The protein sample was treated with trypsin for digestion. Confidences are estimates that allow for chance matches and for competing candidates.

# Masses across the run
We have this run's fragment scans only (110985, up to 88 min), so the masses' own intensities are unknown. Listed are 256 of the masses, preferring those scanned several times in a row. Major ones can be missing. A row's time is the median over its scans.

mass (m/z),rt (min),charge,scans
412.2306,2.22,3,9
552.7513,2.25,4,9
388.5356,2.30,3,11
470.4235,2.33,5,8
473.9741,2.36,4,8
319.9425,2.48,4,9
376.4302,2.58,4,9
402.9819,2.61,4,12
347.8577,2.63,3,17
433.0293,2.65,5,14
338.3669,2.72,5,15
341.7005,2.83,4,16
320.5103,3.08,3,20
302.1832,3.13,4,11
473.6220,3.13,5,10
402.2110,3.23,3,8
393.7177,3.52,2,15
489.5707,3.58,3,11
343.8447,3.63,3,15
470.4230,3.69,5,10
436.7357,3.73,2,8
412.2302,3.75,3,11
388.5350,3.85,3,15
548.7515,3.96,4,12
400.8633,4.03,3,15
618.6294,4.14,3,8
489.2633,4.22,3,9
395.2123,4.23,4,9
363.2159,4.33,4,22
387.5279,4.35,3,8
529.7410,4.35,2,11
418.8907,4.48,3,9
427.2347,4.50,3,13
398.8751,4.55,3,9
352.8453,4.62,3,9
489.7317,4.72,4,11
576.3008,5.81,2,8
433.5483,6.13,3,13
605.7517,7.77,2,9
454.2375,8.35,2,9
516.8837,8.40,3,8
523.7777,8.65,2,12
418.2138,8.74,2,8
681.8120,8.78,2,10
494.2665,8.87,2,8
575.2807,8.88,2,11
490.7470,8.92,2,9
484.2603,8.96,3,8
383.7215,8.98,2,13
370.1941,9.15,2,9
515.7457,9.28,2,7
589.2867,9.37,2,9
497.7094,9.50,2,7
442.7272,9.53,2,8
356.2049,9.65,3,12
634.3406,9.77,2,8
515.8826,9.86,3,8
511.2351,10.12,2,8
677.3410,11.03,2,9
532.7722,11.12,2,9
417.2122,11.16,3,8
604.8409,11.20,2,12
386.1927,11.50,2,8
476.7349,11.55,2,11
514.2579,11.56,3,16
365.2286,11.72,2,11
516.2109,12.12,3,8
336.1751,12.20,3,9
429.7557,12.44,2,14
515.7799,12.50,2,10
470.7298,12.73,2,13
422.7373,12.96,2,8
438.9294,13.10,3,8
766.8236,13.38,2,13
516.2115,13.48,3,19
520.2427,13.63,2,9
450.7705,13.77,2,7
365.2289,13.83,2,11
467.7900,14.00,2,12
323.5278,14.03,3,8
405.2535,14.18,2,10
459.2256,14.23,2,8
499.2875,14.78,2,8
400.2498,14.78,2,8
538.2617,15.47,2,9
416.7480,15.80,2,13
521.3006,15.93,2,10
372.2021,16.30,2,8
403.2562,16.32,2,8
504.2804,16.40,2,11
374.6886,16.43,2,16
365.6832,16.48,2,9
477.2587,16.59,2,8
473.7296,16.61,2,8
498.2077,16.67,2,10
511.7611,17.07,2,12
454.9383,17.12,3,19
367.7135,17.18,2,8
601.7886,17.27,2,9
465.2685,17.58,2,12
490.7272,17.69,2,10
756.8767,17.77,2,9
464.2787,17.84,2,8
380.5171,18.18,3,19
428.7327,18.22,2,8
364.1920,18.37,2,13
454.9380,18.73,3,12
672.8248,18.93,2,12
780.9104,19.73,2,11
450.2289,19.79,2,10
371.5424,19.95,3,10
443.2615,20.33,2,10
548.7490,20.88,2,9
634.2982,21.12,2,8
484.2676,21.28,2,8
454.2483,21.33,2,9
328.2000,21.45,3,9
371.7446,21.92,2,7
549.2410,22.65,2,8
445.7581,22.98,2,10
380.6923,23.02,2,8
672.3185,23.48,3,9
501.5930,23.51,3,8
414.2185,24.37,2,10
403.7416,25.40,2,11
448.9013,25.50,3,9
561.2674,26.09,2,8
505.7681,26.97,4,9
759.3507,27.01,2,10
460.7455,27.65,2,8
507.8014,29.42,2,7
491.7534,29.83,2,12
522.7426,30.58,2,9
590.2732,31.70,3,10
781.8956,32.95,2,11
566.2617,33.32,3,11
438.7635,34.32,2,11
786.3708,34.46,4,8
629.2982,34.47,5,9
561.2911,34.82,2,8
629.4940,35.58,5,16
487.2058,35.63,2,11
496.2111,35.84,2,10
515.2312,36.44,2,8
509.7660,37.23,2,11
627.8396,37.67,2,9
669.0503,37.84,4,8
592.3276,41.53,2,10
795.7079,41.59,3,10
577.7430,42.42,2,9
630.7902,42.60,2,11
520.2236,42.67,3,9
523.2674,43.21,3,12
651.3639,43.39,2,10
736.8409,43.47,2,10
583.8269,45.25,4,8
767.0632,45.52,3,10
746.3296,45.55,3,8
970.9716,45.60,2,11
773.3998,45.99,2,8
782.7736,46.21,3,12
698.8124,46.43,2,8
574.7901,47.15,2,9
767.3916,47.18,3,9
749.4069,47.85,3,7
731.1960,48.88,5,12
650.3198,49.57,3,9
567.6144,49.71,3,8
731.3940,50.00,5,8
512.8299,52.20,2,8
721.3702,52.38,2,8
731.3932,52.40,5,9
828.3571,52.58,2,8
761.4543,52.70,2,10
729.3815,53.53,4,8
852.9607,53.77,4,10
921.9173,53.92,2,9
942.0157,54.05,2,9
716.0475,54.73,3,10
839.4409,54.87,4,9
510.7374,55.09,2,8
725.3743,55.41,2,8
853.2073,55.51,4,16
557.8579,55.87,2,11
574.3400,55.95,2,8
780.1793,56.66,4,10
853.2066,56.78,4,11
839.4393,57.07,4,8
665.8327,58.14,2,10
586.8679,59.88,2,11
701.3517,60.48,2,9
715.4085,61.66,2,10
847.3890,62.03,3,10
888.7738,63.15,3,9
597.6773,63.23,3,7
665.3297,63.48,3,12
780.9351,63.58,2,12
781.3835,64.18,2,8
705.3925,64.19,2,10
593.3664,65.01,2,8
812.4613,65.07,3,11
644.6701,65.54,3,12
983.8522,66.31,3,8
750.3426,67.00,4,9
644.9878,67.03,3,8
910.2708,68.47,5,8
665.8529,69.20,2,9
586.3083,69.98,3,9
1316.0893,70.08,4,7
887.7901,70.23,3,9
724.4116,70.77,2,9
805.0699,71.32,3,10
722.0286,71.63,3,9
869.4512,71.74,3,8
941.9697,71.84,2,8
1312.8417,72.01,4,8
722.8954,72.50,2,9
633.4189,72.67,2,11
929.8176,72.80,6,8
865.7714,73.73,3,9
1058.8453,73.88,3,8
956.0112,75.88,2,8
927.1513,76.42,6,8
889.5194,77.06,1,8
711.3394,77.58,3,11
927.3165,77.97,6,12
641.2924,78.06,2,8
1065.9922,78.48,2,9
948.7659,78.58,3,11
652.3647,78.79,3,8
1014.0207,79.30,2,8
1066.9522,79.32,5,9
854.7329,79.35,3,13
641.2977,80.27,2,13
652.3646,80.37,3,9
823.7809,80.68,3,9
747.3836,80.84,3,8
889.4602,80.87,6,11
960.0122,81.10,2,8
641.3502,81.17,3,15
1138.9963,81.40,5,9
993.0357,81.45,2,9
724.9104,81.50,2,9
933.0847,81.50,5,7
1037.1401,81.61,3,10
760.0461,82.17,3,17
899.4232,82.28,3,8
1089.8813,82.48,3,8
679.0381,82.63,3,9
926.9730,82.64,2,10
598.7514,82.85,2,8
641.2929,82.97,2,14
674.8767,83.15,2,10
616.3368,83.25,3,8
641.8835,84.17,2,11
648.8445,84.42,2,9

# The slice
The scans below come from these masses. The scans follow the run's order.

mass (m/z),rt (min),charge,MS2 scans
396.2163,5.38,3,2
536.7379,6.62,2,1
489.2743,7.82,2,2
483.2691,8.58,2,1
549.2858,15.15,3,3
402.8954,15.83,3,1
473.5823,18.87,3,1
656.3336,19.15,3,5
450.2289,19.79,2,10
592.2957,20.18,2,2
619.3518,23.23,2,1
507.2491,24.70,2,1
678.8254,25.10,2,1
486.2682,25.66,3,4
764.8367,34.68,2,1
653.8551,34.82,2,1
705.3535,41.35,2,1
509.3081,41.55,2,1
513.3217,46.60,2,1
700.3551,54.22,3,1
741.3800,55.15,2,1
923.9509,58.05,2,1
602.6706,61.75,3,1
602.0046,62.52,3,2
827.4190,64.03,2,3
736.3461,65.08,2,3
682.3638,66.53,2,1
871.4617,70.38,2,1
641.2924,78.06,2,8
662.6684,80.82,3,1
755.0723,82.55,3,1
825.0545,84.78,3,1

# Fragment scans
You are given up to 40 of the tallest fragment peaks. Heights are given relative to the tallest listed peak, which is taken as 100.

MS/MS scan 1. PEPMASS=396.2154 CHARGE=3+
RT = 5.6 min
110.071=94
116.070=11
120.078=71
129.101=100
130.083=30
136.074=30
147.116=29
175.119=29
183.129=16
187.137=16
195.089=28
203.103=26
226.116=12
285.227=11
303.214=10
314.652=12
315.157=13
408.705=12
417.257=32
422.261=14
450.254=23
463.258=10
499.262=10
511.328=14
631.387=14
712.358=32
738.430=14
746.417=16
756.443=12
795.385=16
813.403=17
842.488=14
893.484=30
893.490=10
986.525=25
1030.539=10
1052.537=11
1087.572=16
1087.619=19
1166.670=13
Plausible peptides:
1. VGHFDTLNKR, probability 0.99
Matched peaks: immonium H 110.07; a2 129.10; y1 175.12; int GH 195.09; y2 303.21; y3 417.26; y5 631.39; y6 746.42; y7 893.48; y8 1030.54; y9 1087.57

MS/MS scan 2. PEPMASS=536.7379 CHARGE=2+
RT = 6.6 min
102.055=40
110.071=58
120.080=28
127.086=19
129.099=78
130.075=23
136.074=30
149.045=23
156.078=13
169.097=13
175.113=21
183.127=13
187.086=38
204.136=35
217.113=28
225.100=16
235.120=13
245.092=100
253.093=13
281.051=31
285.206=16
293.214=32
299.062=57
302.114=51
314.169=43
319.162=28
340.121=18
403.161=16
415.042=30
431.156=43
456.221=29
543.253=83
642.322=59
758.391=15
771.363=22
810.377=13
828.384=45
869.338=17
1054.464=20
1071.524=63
Plausible peptides:
1. FD[-18.0106]GEVSHDGK, probability 0.90
Matched peaks: immonium E 102.06; immonium H 110.07; immonium F 120.08; y2 204.14; int SH 225.10; b2 245.09; int HD 253.09; b3 302.11; y3 319.16; a4 403.16; b4 431.16; y4 456.22; y5 543.25; y6 642.32; y7 771.36; y8-H2O 810.38; y8 828.38; b8 869.34

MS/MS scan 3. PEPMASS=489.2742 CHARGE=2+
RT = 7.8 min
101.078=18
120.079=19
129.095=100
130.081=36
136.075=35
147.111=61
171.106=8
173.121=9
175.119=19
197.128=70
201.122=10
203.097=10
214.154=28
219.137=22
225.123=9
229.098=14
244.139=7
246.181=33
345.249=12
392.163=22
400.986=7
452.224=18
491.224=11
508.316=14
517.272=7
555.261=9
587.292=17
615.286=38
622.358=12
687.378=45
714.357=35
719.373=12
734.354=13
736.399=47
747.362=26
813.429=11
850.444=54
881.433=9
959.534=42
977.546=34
Plausible peptides:
1. QINNYVVK, probability 0.99
Matched peaks: immonium Y 136.08; y1 147.11; a2 214.15; b2-NH3 225.12; y2 246.18; y3 345.25; b4-H2O 452.22; int NNYV 491.22; y4 508.32; b5-H2O 615.29; y5 622.36; b6-H2O 714.36; y6-NH3 719.37; y6 736.40; b7-H2O 813.43; precursor 977.55

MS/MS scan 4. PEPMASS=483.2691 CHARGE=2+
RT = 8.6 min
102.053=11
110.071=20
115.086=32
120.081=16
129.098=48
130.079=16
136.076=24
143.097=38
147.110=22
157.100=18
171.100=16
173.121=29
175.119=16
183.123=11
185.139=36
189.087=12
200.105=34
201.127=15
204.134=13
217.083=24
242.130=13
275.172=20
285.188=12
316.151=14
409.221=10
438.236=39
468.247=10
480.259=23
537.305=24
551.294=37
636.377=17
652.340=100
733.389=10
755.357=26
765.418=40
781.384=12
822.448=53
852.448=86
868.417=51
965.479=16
Plausible peptides:
1. ISEVVYGAK, probability 0.99
Matched peaks: immonium Y 136.08; y1 147.11; b2 201.13; y3 275.17; int SEV 316.15; y4 438.24; y5 537.31; y6 636.38; y7 765.42; y8 852.45

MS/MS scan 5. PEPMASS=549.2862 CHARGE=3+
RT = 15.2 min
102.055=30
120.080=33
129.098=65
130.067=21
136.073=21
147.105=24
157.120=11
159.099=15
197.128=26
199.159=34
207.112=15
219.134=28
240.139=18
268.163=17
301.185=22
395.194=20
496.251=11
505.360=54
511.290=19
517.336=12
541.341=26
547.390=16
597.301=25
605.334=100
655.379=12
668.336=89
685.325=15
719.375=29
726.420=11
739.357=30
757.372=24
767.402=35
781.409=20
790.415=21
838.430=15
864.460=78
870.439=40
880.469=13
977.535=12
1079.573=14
Plausible peptides:
1. QKELEEVANPIM[+15.9949]TK, probability 0.90
Matched peaks: immonium E 102.06; b2-H2O 2+ 120.08; b2-NH3 240.14; y3 395.19; y5 605.33; y6-CH4SO 655.38; y6 719.38; b6-H2O 739.36; b6 757.37; y7 790.42; b7-H2O 838.43

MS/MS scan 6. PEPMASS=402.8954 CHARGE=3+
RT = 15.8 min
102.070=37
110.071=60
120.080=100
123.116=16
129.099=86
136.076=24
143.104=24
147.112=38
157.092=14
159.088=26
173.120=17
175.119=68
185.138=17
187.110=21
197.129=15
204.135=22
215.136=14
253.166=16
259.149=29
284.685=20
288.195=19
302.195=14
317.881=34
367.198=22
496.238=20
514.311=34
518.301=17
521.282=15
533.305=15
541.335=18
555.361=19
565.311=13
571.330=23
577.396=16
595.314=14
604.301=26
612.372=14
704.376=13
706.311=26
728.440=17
Plausible peptides:
1. KLIDAAVEYGK, probability 0.99
Matched peaks: immonium Y 136.08; y1 147.11; y2-NH3 187.11; y2 204.14; y3 367.20; y4 496.24; b5 541.34; y5 595.31; b6 612.37

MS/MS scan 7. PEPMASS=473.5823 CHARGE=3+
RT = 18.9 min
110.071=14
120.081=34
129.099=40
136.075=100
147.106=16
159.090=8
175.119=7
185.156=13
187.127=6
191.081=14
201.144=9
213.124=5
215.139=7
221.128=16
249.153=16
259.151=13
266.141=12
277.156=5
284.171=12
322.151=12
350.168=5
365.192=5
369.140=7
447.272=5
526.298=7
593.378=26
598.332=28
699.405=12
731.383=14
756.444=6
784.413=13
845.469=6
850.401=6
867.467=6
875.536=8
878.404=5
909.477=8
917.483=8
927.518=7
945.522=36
Plausible peptides:
1. YLEEQYPLVHK, probability 0.90
Matched peaks: immonium H 110.07; immonium Y 136.08; b2 277.16; y2 284.17; int PLVH 447.27; y5 593.38; y6 756.44; y7-NH3 867.47

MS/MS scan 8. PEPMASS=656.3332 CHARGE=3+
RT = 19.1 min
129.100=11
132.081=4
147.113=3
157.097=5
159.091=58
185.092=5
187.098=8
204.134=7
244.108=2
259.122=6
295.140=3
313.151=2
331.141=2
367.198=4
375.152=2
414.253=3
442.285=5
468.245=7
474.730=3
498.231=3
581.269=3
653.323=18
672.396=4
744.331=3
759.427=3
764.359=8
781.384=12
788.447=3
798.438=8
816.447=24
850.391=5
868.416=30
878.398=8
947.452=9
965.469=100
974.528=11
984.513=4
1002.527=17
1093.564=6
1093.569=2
Plausible peptides:
1. KVTITESGWPSQGQTYGK, probability 0.99
Matched peaks: y1 147.11; int PS-CO 157.10; immonium W 159.09; int PS 185.09; y2 204.13; int GW 244.11; int PSQ-H2O 295.14; int PSQ 313.15; int SGW 331.14; y3 367.20; int TESG 375.15; y4 468.25; y9-NH3 2+ 474.73; int PSQGQ 498.23; y6 653.32; b6 672.40; b7 759.43; y7-NH3 764.36; y7 781.38; a8 788.45; b8-H2O 798.44; b8 816.45; y8 868.42; y9-H2O 947.45; y9 965.47; a9 974.53; b9-H2O 984.51; b9 1002.53

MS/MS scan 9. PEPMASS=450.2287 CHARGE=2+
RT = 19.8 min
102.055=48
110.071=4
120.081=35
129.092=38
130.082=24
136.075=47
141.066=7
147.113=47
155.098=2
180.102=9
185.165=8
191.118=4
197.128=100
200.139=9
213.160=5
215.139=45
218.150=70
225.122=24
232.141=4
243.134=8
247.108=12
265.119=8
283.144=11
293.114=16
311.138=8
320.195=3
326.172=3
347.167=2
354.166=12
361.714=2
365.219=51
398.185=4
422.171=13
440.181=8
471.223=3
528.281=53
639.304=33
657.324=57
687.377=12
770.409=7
Plausible peptides:
1. ELEYFAK, probability 0.99
Matched peaks: a1 102.06; immonium F 120.08; immonium Y 136.08; y1 147.11; y2-H2O 200.14; a2 215.14; y2 218.15; b2-H2O 225.12; b2 243.13; int EY-CO 265.12; int YF-CO 283.14; int EY 293.11; int YF 311.14; b3-H2O 354.17; y3 365.22; int EYF-H2O 422.17; int EYF 440.18; y4 528.28; y5 657.32; y6 770.41

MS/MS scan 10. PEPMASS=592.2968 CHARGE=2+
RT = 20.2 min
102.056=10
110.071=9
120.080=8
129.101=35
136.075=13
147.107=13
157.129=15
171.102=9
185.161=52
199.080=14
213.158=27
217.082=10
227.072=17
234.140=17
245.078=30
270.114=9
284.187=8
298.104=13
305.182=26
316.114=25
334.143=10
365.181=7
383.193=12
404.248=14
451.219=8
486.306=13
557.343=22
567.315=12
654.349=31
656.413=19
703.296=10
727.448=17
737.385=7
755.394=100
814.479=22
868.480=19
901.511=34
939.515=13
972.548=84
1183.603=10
Plausible peptides:
1. EDAITSYVASK, probability 0.99
Matched peaks: a1 102.06; y1-H2O 129.10; immonium Y 136.08; a2 217.08; b2 245.08; b3-H2O 298.10; y3 305.18; b3 316.11; y4 404.25; int TSYV 451.22; y5 567.32; y6 654.35; y7-H2O 737.39; y7 755.39; y8 868.48; y9 939.52

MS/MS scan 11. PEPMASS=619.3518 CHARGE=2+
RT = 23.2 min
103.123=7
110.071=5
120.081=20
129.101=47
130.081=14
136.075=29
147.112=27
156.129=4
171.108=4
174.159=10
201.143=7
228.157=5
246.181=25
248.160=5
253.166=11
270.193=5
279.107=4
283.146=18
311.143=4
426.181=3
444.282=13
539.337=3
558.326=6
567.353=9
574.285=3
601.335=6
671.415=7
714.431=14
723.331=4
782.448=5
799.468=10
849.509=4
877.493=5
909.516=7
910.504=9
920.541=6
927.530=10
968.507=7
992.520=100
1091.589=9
Plausible peptides:
1. IRPTVFYDVK, probability 0.99
Matched peaks: immonium F 120.08; y1-H2O 129.10; immonium Y 136.08; y1 147.11; y2 246.18; b2-NH3 253.17; b2 270.19; b6 714.43; int PTVFYD 723.33; b7 877.49; y8 968.51; b8 992.52; b9 1091.59

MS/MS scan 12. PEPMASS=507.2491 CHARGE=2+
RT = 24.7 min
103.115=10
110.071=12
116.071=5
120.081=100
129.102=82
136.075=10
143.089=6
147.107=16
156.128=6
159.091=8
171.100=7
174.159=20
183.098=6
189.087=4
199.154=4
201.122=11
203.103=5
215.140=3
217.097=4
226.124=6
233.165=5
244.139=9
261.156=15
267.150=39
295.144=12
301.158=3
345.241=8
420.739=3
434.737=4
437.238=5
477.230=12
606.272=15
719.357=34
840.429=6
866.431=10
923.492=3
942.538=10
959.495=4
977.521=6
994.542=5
Plausible peptides:
1. FFIETDNK, probability 0.99
Matched peaks: immonium F 120.08; y1-H2O 129.10; y2 261.16; a2 267.15; b2 295.14; y4 477.23; y5 606.27; y6 719.36; y7 866.43

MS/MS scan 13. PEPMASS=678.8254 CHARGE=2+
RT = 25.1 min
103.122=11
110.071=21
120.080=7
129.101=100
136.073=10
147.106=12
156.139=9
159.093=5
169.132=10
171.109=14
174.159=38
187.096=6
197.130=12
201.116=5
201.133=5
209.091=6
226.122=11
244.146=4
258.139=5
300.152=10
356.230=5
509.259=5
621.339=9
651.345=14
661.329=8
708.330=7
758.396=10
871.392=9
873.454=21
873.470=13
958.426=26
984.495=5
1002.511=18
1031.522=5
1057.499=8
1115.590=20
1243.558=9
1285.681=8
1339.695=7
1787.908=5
Plausible peptides:
1. IGEVSYEEFQR, probability 0.99
Matched peaks: immonium F 120.08; immonium Y 136.07; b3 300.15; y5 708.33; y6 871.39; y7 958.43; y8 1057.50; y10 1243.56
Further peaks fit a co-eluting peptide: NKLEGLEDALQK (2+, m/z 679.37): b3 356.23; y8 873.47; y9 1002.51; y10 1115.59

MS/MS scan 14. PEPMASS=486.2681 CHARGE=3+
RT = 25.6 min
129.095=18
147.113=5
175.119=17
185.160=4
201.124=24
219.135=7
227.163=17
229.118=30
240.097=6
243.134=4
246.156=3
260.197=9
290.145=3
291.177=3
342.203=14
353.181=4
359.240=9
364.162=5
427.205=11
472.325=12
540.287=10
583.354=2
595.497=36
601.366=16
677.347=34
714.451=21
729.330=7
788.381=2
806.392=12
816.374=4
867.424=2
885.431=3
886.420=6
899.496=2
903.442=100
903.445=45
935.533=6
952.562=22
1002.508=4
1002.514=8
Plausible peptides:
1. ILDLVPEHIHDR, probability 0.98
Matched peaks: y1 175.12; int LD-CO 201.12; int LD 229.12; y2 290.15; b3 342.20; int PEH 364.16; y3 427.21; y4 540.29; y5 677.35; int PEHIHD 729.33; y6-H2O 788.38; y6 806.39; y7-H2O 885.43; y7-NH3 886.42; b8-H2O 899.50; y7 903.44; y8 1002.51

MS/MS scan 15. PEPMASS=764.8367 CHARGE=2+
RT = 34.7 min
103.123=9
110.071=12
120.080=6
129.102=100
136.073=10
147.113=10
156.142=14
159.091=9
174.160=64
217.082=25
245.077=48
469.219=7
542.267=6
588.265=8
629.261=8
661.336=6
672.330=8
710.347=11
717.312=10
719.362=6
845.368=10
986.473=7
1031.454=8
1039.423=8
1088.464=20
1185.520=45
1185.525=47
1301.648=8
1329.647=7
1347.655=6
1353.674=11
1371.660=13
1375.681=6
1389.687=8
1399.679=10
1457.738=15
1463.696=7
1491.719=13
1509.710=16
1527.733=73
Plausible peptides:
1. DEVPGWQEYYDK, probability 0.99
Matched peaks: y1-H2O 129.10; immonium Y 136.07; y1 147.11; immonium W 159.09; a2 217.08; b2 245.08; int PGWQ 469.22; y4 588.27; y5 717.31; y6 845.37; y7 1031.45; y8 1088.46; y9 1185.52

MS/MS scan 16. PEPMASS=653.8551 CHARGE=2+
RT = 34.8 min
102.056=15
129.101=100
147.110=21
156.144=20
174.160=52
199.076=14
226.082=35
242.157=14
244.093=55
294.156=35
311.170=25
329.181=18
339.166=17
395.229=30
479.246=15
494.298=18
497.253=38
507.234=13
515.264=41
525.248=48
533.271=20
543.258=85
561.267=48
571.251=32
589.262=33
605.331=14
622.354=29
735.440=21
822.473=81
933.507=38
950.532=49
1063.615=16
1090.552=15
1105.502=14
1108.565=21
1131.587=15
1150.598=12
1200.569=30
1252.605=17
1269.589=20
Plausible peptides:
1. ENIQSIQVTFK, probability 0.99
Matched peaks: a1 102.06; y1-H2O 129.10; b2-H2O 226.08; b2 244.09; a3 329.18; b3-H2O 339.17; y3 395.23; y4 494.30; y5-NH3 605.33; y5 622.35; y6 735.44; y7 822.47; y8-NH3 933.51; y8 950.53; y9 1063.62

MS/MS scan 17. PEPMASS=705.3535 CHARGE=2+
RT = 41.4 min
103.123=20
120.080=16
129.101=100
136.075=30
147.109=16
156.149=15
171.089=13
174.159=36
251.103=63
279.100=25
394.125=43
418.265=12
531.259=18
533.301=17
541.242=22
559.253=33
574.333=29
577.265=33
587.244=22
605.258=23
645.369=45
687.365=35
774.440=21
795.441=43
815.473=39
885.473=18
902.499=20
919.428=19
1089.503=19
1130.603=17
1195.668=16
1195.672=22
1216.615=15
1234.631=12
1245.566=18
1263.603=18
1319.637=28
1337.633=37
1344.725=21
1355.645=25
Plausible peptides:
1. DYDLQQIDSAIK with an M+1 precursor, probability 0.99
Matched peaks: y1-H2O 129.10; immonium Y 136.08; a2 251.10; b2 279.10; b3 394.13; y4 418.27; y5 533.30; y7 774.44; y8-NH3 885.47; y8 902.50; y10 1130.60; b11-NH3 1245.57

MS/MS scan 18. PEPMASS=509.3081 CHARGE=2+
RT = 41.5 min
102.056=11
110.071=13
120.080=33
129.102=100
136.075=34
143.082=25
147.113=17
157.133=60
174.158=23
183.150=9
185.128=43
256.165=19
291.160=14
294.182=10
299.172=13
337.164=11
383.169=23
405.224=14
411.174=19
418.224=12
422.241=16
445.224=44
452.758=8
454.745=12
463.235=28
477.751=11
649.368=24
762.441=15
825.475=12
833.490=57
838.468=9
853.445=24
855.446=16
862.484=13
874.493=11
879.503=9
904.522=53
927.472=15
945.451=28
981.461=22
Plausible peptides:
1. IAALNLQFK, probability 0.99
Matched peaks: immonium F 120.08; y1-H2O 129.10; y1 147.11; a2 157.13; b2 185.13; b3 256.17; y2 294.18; int ALN 299.17; y3 422.24; y8 2+ 452.76; y5 649.37; y6 762.44; y7 833.49; y8 904.52

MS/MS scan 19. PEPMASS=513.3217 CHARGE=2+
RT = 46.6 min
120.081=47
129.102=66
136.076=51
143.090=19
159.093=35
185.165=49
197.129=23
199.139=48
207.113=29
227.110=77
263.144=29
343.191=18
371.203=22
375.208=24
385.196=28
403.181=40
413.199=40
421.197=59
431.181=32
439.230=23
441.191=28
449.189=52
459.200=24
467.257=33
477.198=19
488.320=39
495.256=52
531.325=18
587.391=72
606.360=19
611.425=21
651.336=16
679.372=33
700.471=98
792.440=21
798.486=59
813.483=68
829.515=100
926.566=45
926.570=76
Plausible peptides:
1. VPEIVLSLR, probability 0.99
Matched peaks: b2 197.13; y4 488.32; y5 587.39; y6 700.47; y7 829.52; y8 926.57

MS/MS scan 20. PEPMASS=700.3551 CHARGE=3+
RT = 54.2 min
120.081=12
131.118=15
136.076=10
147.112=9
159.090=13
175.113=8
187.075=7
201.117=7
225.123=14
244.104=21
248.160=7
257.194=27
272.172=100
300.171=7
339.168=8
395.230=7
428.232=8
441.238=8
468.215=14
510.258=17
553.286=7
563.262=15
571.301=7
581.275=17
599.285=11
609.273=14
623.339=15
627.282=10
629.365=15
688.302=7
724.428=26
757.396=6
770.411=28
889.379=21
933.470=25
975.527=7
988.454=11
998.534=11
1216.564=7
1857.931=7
Plausible peptides:
1. LQWLVDKDIVSNWDDPR, probability 0.99
Matched peaks: immonium W 159.09; b2-NH3 225.12; y2 272.17; b3 428.23; y5 688.30; y7 889.38; y8 988.45; b8 998.53; y10 1216.56; y15 1857.93

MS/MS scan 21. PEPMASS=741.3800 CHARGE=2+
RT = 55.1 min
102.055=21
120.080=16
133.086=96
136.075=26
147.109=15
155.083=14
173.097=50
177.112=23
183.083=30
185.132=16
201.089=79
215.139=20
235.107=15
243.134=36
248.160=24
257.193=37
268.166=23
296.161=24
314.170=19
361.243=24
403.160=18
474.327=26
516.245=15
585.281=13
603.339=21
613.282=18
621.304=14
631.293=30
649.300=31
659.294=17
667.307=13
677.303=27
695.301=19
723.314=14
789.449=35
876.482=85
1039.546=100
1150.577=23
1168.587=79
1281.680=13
Plausible peptides:
1. EAIEYSWELLTK, probability 0.99
Matched peaks: a1 102.06; immonium Y 136.08; b2 201.09; int LT 215.14; int IE 243.13; y2 248.16; b3-H2O 296.16; b3 314.17; y3 361.24; int SWE 403.16; y4 474.33; int SWEL 516.25; y6 789.45; y7 876.48; y8 1039.55; y9-H2O 1150.58; y9 1168.59; y10 1281.68

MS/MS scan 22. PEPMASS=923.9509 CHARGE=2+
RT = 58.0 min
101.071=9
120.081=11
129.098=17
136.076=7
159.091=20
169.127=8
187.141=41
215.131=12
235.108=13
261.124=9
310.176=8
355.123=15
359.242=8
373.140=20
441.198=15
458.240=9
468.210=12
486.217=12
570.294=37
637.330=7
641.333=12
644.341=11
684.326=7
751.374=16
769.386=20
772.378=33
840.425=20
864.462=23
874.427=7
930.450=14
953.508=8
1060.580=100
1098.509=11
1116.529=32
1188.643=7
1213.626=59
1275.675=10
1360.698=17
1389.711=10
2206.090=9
Plausible peptides:
1. QEDIFPYLAGAAPYYK with an M+1 precursor, probability 0.90
Matched peaks: a1 101.07; immonium F 120.08; immonium Y 136.08; int PY 261.12; y2 310.18; b3-H2O 355.12; b3 373.14; b4-H2O 468.21; b4 486.22; y4 570.29; y5 641.33; y7 769.39; y8 840.43; y9 953.51; b10-H2O 1116.53; y11 1213.63; y12 1360.70

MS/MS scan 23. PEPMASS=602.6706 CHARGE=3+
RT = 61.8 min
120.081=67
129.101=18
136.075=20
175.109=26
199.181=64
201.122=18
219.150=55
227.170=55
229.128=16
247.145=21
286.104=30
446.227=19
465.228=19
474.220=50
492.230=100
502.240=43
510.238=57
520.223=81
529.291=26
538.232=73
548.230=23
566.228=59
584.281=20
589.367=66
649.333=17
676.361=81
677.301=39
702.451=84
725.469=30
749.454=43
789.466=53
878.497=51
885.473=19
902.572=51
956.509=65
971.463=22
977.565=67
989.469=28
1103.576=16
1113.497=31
Plausible peptides:
1. AEHPEIPQSIISTLLR with an M+2 precursor, probability 0.85
Matched peaks: y5 589.37; y6 702.45; y8 902.57; b9-H2O 971.46; b9 989.47

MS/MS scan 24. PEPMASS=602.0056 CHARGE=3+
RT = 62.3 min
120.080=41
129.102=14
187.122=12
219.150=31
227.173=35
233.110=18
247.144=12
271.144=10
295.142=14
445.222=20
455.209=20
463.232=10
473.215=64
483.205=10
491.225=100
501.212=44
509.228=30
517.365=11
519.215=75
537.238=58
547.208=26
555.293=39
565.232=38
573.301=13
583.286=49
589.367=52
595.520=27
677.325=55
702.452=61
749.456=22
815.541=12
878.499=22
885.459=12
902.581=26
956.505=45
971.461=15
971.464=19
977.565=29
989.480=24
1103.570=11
Plausible peptides:
1. AEHPEIPQSIISTLLR, probability 0.90
Matched peaks: y5 589.37; b6 677.33; y6 702.45; y7 815.54; y8 902.58; b9-H2O 971.46; b9 989.48

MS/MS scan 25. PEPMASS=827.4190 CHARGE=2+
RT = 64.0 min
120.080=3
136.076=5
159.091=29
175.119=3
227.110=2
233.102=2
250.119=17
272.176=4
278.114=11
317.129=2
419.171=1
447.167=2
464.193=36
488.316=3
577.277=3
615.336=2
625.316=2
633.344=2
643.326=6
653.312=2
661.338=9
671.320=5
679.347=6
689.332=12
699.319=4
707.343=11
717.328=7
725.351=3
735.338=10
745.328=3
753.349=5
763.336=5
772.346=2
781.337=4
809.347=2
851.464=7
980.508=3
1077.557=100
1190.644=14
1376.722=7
Plausible peptides:
1. NYWIPEAYESLIR, probability 0.99
Matched peaks: immonium Y 136.08; immonium W 159.09; y1 175.12; a2 250.12; b2 278.11; b3-NH3 447.17; b3 464.19; y4 488.32; b4 577.28; y7 851.46; y8 980.51; y9 1077.56; y10 1190.64; y11 1376.72

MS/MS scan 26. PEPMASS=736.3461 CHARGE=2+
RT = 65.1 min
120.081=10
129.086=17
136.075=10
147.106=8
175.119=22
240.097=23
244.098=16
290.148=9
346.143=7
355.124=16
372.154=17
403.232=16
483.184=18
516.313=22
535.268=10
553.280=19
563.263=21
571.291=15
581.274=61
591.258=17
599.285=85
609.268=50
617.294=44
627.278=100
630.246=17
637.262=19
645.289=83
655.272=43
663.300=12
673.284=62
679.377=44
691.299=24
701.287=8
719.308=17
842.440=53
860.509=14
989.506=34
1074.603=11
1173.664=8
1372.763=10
Plausible peptides:
1. [-17.0265]-QQDQFYYLLDR, probability 0.99
Matched peaks: immonium F 120.08; immonium Y 136.08; y1 175.12; b2 240.10; y2 290.15; b3 355.12; y3 403.23; b4 483.18; y4 516.31; b5 630.25; y5 679.38; y6 842.44; y7 989.51

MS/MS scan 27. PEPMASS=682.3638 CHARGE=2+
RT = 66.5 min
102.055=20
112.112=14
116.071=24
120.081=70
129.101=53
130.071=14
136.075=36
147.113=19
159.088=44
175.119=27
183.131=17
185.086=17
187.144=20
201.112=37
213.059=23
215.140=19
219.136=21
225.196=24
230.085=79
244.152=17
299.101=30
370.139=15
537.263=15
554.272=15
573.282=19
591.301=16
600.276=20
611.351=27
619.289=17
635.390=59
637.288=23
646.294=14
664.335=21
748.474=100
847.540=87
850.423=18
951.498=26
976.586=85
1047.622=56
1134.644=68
Plausible peptides:
1. NDSAEVISFLLR, probability 0.99
Matched peaks: immonium E 102.06; immonium F 120.08; y1 175.12; b3-H2O 299.10; b4-H2O 370.14; y5 635.39; y6 748.47; y7 847.54; y8 976.59; y9 1047.62; y10 1134.64

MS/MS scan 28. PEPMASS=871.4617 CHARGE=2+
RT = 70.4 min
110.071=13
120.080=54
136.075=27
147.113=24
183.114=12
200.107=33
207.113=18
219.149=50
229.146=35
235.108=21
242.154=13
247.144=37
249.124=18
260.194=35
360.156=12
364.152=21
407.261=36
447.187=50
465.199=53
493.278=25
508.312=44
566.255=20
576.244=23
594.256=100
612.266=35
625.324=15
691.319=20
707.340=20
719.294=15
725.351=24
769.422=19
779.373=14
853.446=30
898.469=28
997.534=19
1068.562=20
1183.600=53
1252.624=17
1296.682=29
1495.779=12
Plausible peptides:
1. FVAQIDAVEYIFQAK, probability 0.99
Matched peaks: immonium F 120.08; immonium Y 136.08; y1 147.11; a2 219.15; b2 247.14; y4 493.28; y6 769.42; y7 898.47; y8 997.53; y10 1183.60; y11 1296.68; y13 1495.78

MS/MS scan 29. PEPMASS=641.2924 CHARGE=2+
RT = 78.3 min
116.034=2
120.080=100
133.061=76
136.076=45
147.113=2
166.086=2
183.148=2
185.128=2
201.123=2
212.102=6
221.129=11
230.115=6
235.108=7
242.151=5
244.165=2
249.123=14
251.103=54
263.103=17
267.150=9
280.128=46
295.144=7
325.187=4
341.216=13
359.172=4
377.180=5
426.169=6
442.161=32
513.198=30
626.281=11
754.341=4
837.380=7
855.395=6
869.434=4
Plausible peptides:
1. DYYALQTFFN, probability 0.99
Matched peaks: y1-NH3 116.03; immonium F 120.08; y1 133.06; immonium Y 136.08; int AL 185.13; int QT-H2O 212.10; int TF-CO 221.13; int QT 230.12; int YA 235.11; int LQ 242.15; int TF 249.12; a2 251.10; y2-NH3 263.10; int FF-CO 267.15; y2 280.13; int FF 295.14; int QTF-H2O 359.17; int QTF 377.18; b3 442.16; b4 513.20; b5 626.28; b6 754.34; b7-H2O 837.38; b7 855.40

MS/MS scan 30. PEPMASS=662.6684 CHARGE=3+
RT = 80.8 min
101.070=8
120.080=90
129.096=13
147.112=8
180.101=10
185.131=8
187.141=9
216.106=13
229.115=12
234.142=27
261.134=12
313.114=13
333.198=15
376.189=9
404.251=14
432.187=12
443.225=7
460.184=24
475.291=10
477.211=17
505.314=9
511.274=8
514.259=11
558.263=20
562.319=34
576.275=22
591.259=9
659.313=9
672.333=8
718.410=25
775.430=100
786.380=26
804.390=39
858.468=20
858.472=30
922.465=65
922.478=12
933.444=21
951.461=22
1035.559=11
Plausible peptides:
1. QSNFVIDFLM[+15.9949]GGVSAAVSK, probability 0.99
Matched peaks: a1 101.07; immonium F 120.08; y1 147.11; y2 234.14; b3-NH3 313.11; int IDF 376.19; y4 404.25; b4-NH3 460.18; y5 475.29; b4 477.21; b5-H2O 558.26; y6 562.32; b5 576.28; b6-NH3 672.33; y8 718.41; y9 775.43; b7-H2O 786.38; b7 804.39; y10-CH4SO 858.47; y10 922.47; b8-H2O 933.44; b8 951.46; y11 1035.56

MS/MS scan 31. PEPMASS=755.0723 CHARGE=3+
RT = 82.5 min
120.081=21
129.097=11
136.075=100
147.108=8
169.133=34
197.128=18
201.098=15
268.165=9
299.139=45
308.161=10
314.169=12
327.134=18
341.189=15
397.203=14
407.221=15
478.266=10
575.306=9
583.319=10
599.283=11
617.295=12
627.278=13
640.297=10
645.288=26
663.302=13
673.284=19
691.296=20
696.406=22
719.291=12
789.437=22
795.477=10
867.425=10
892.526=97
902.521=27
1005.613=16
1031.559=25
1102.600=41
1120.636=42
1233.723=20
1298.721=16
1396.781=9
Plausible peptides:
1. YYAELLNYIDLPVLELHGK, probability 0.99
Matched peaks: immonium Y 136.08; int PV-CO 169.13; int PV 197.13; a2 299.14; int AEL 314.17; b2 327.13; y3 341.19; y5 583.32; b5 640.30; y6 696.41; y7 795.48; b7 867.43; y8 892.53; y9 1005.61; y10 1120.64; y11 1233.72; y12 1396.78

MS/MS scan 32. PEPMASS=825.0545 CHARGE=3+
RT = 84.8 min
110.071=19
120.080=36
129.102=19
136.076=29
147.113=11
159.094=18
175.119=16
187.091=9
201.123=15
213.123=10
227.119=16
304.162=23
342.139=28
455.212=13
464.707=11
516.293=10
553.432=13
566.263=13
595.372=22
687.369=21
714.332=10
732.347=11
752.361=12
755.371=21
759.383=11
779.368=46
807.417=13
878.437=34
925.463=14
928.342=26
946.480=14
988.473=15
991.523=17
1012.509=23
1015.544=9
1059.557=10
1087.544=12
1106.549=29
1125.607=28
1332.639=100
Plausible peptides:
1. AFM[+15.9949]DGFNELVPEDLVNVFDER with an M+1 precursor, probability 0.90
Matched peaks: immonium F 120.08; y1 175.12; y2 304.16; int PEDL 455.21; y4 566.26; y6 779.37; y7 878.44; b8 928.34; y8 991.52; y9 1106.55; y11 1332.64

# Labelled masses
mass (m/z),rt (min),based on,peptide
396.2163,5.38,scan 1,VGHFDTLNKR
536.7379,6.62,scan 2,FD[-18.0106]GEVSHDGK
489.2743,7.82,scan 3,QINNYVVK
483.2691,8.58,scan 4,ISEVVYGAK
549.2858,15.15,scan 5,QKELEEVANPIM[+15.9949]TK
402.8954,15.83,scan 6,KLIDAAVEYGK
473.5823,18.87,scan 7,YLEEQYPLVHK
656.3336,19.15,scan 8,KVTITESGWPSQGQTYGK
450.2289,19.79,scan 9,ELEYFAK
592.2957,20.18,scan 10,EDAITSYVASK
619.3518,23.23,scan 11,IRPTVFYDVK
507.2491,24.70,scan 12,FFIETDNK
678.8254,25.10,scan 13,IGEVSYEEFQR
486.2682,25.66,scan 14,ILDLVPEHIHDR
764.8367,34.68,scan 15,DEVPGWQEYYDK
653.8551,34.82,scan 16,ENIQSIQVTFK
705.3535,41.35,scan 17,DYDLQQIDSAIK with an M+1 precursor
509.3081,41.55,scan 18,IAALNLQFK
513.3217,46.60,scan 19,VPEIVLSLR
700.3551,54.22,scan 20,LQWLVDKDIVSNWDDPR
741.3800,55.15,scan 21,EAIEYSWELLTK
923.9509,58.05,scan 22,QEDIFPYLAGAAPYYK with an M+1 precursor
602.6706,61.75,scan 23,AEHPEIPQSIISTLLR with an M+2 precursor
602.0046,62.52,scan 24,AEHPEIPQSIISTLLR
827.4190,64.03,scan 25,NYWIPEAYESLIR
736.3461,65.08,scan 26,[-17.0265]-QQDQFYYLLDR
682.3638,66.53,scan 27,NDSAEVISFLLR
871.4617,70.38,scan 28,FVAQIDAVEYIFQAK
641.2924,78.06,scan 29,DYYALQTFFN
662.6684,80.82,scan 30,QSNFVIDFLM[+15.9949]GGVSAAVSK
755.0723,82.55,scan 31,YYAELLNYIDLPVLELHGK
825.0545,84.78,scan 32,AFM[+15.9949]DGFNELVPEDLVNVFDER with an M+1 precursor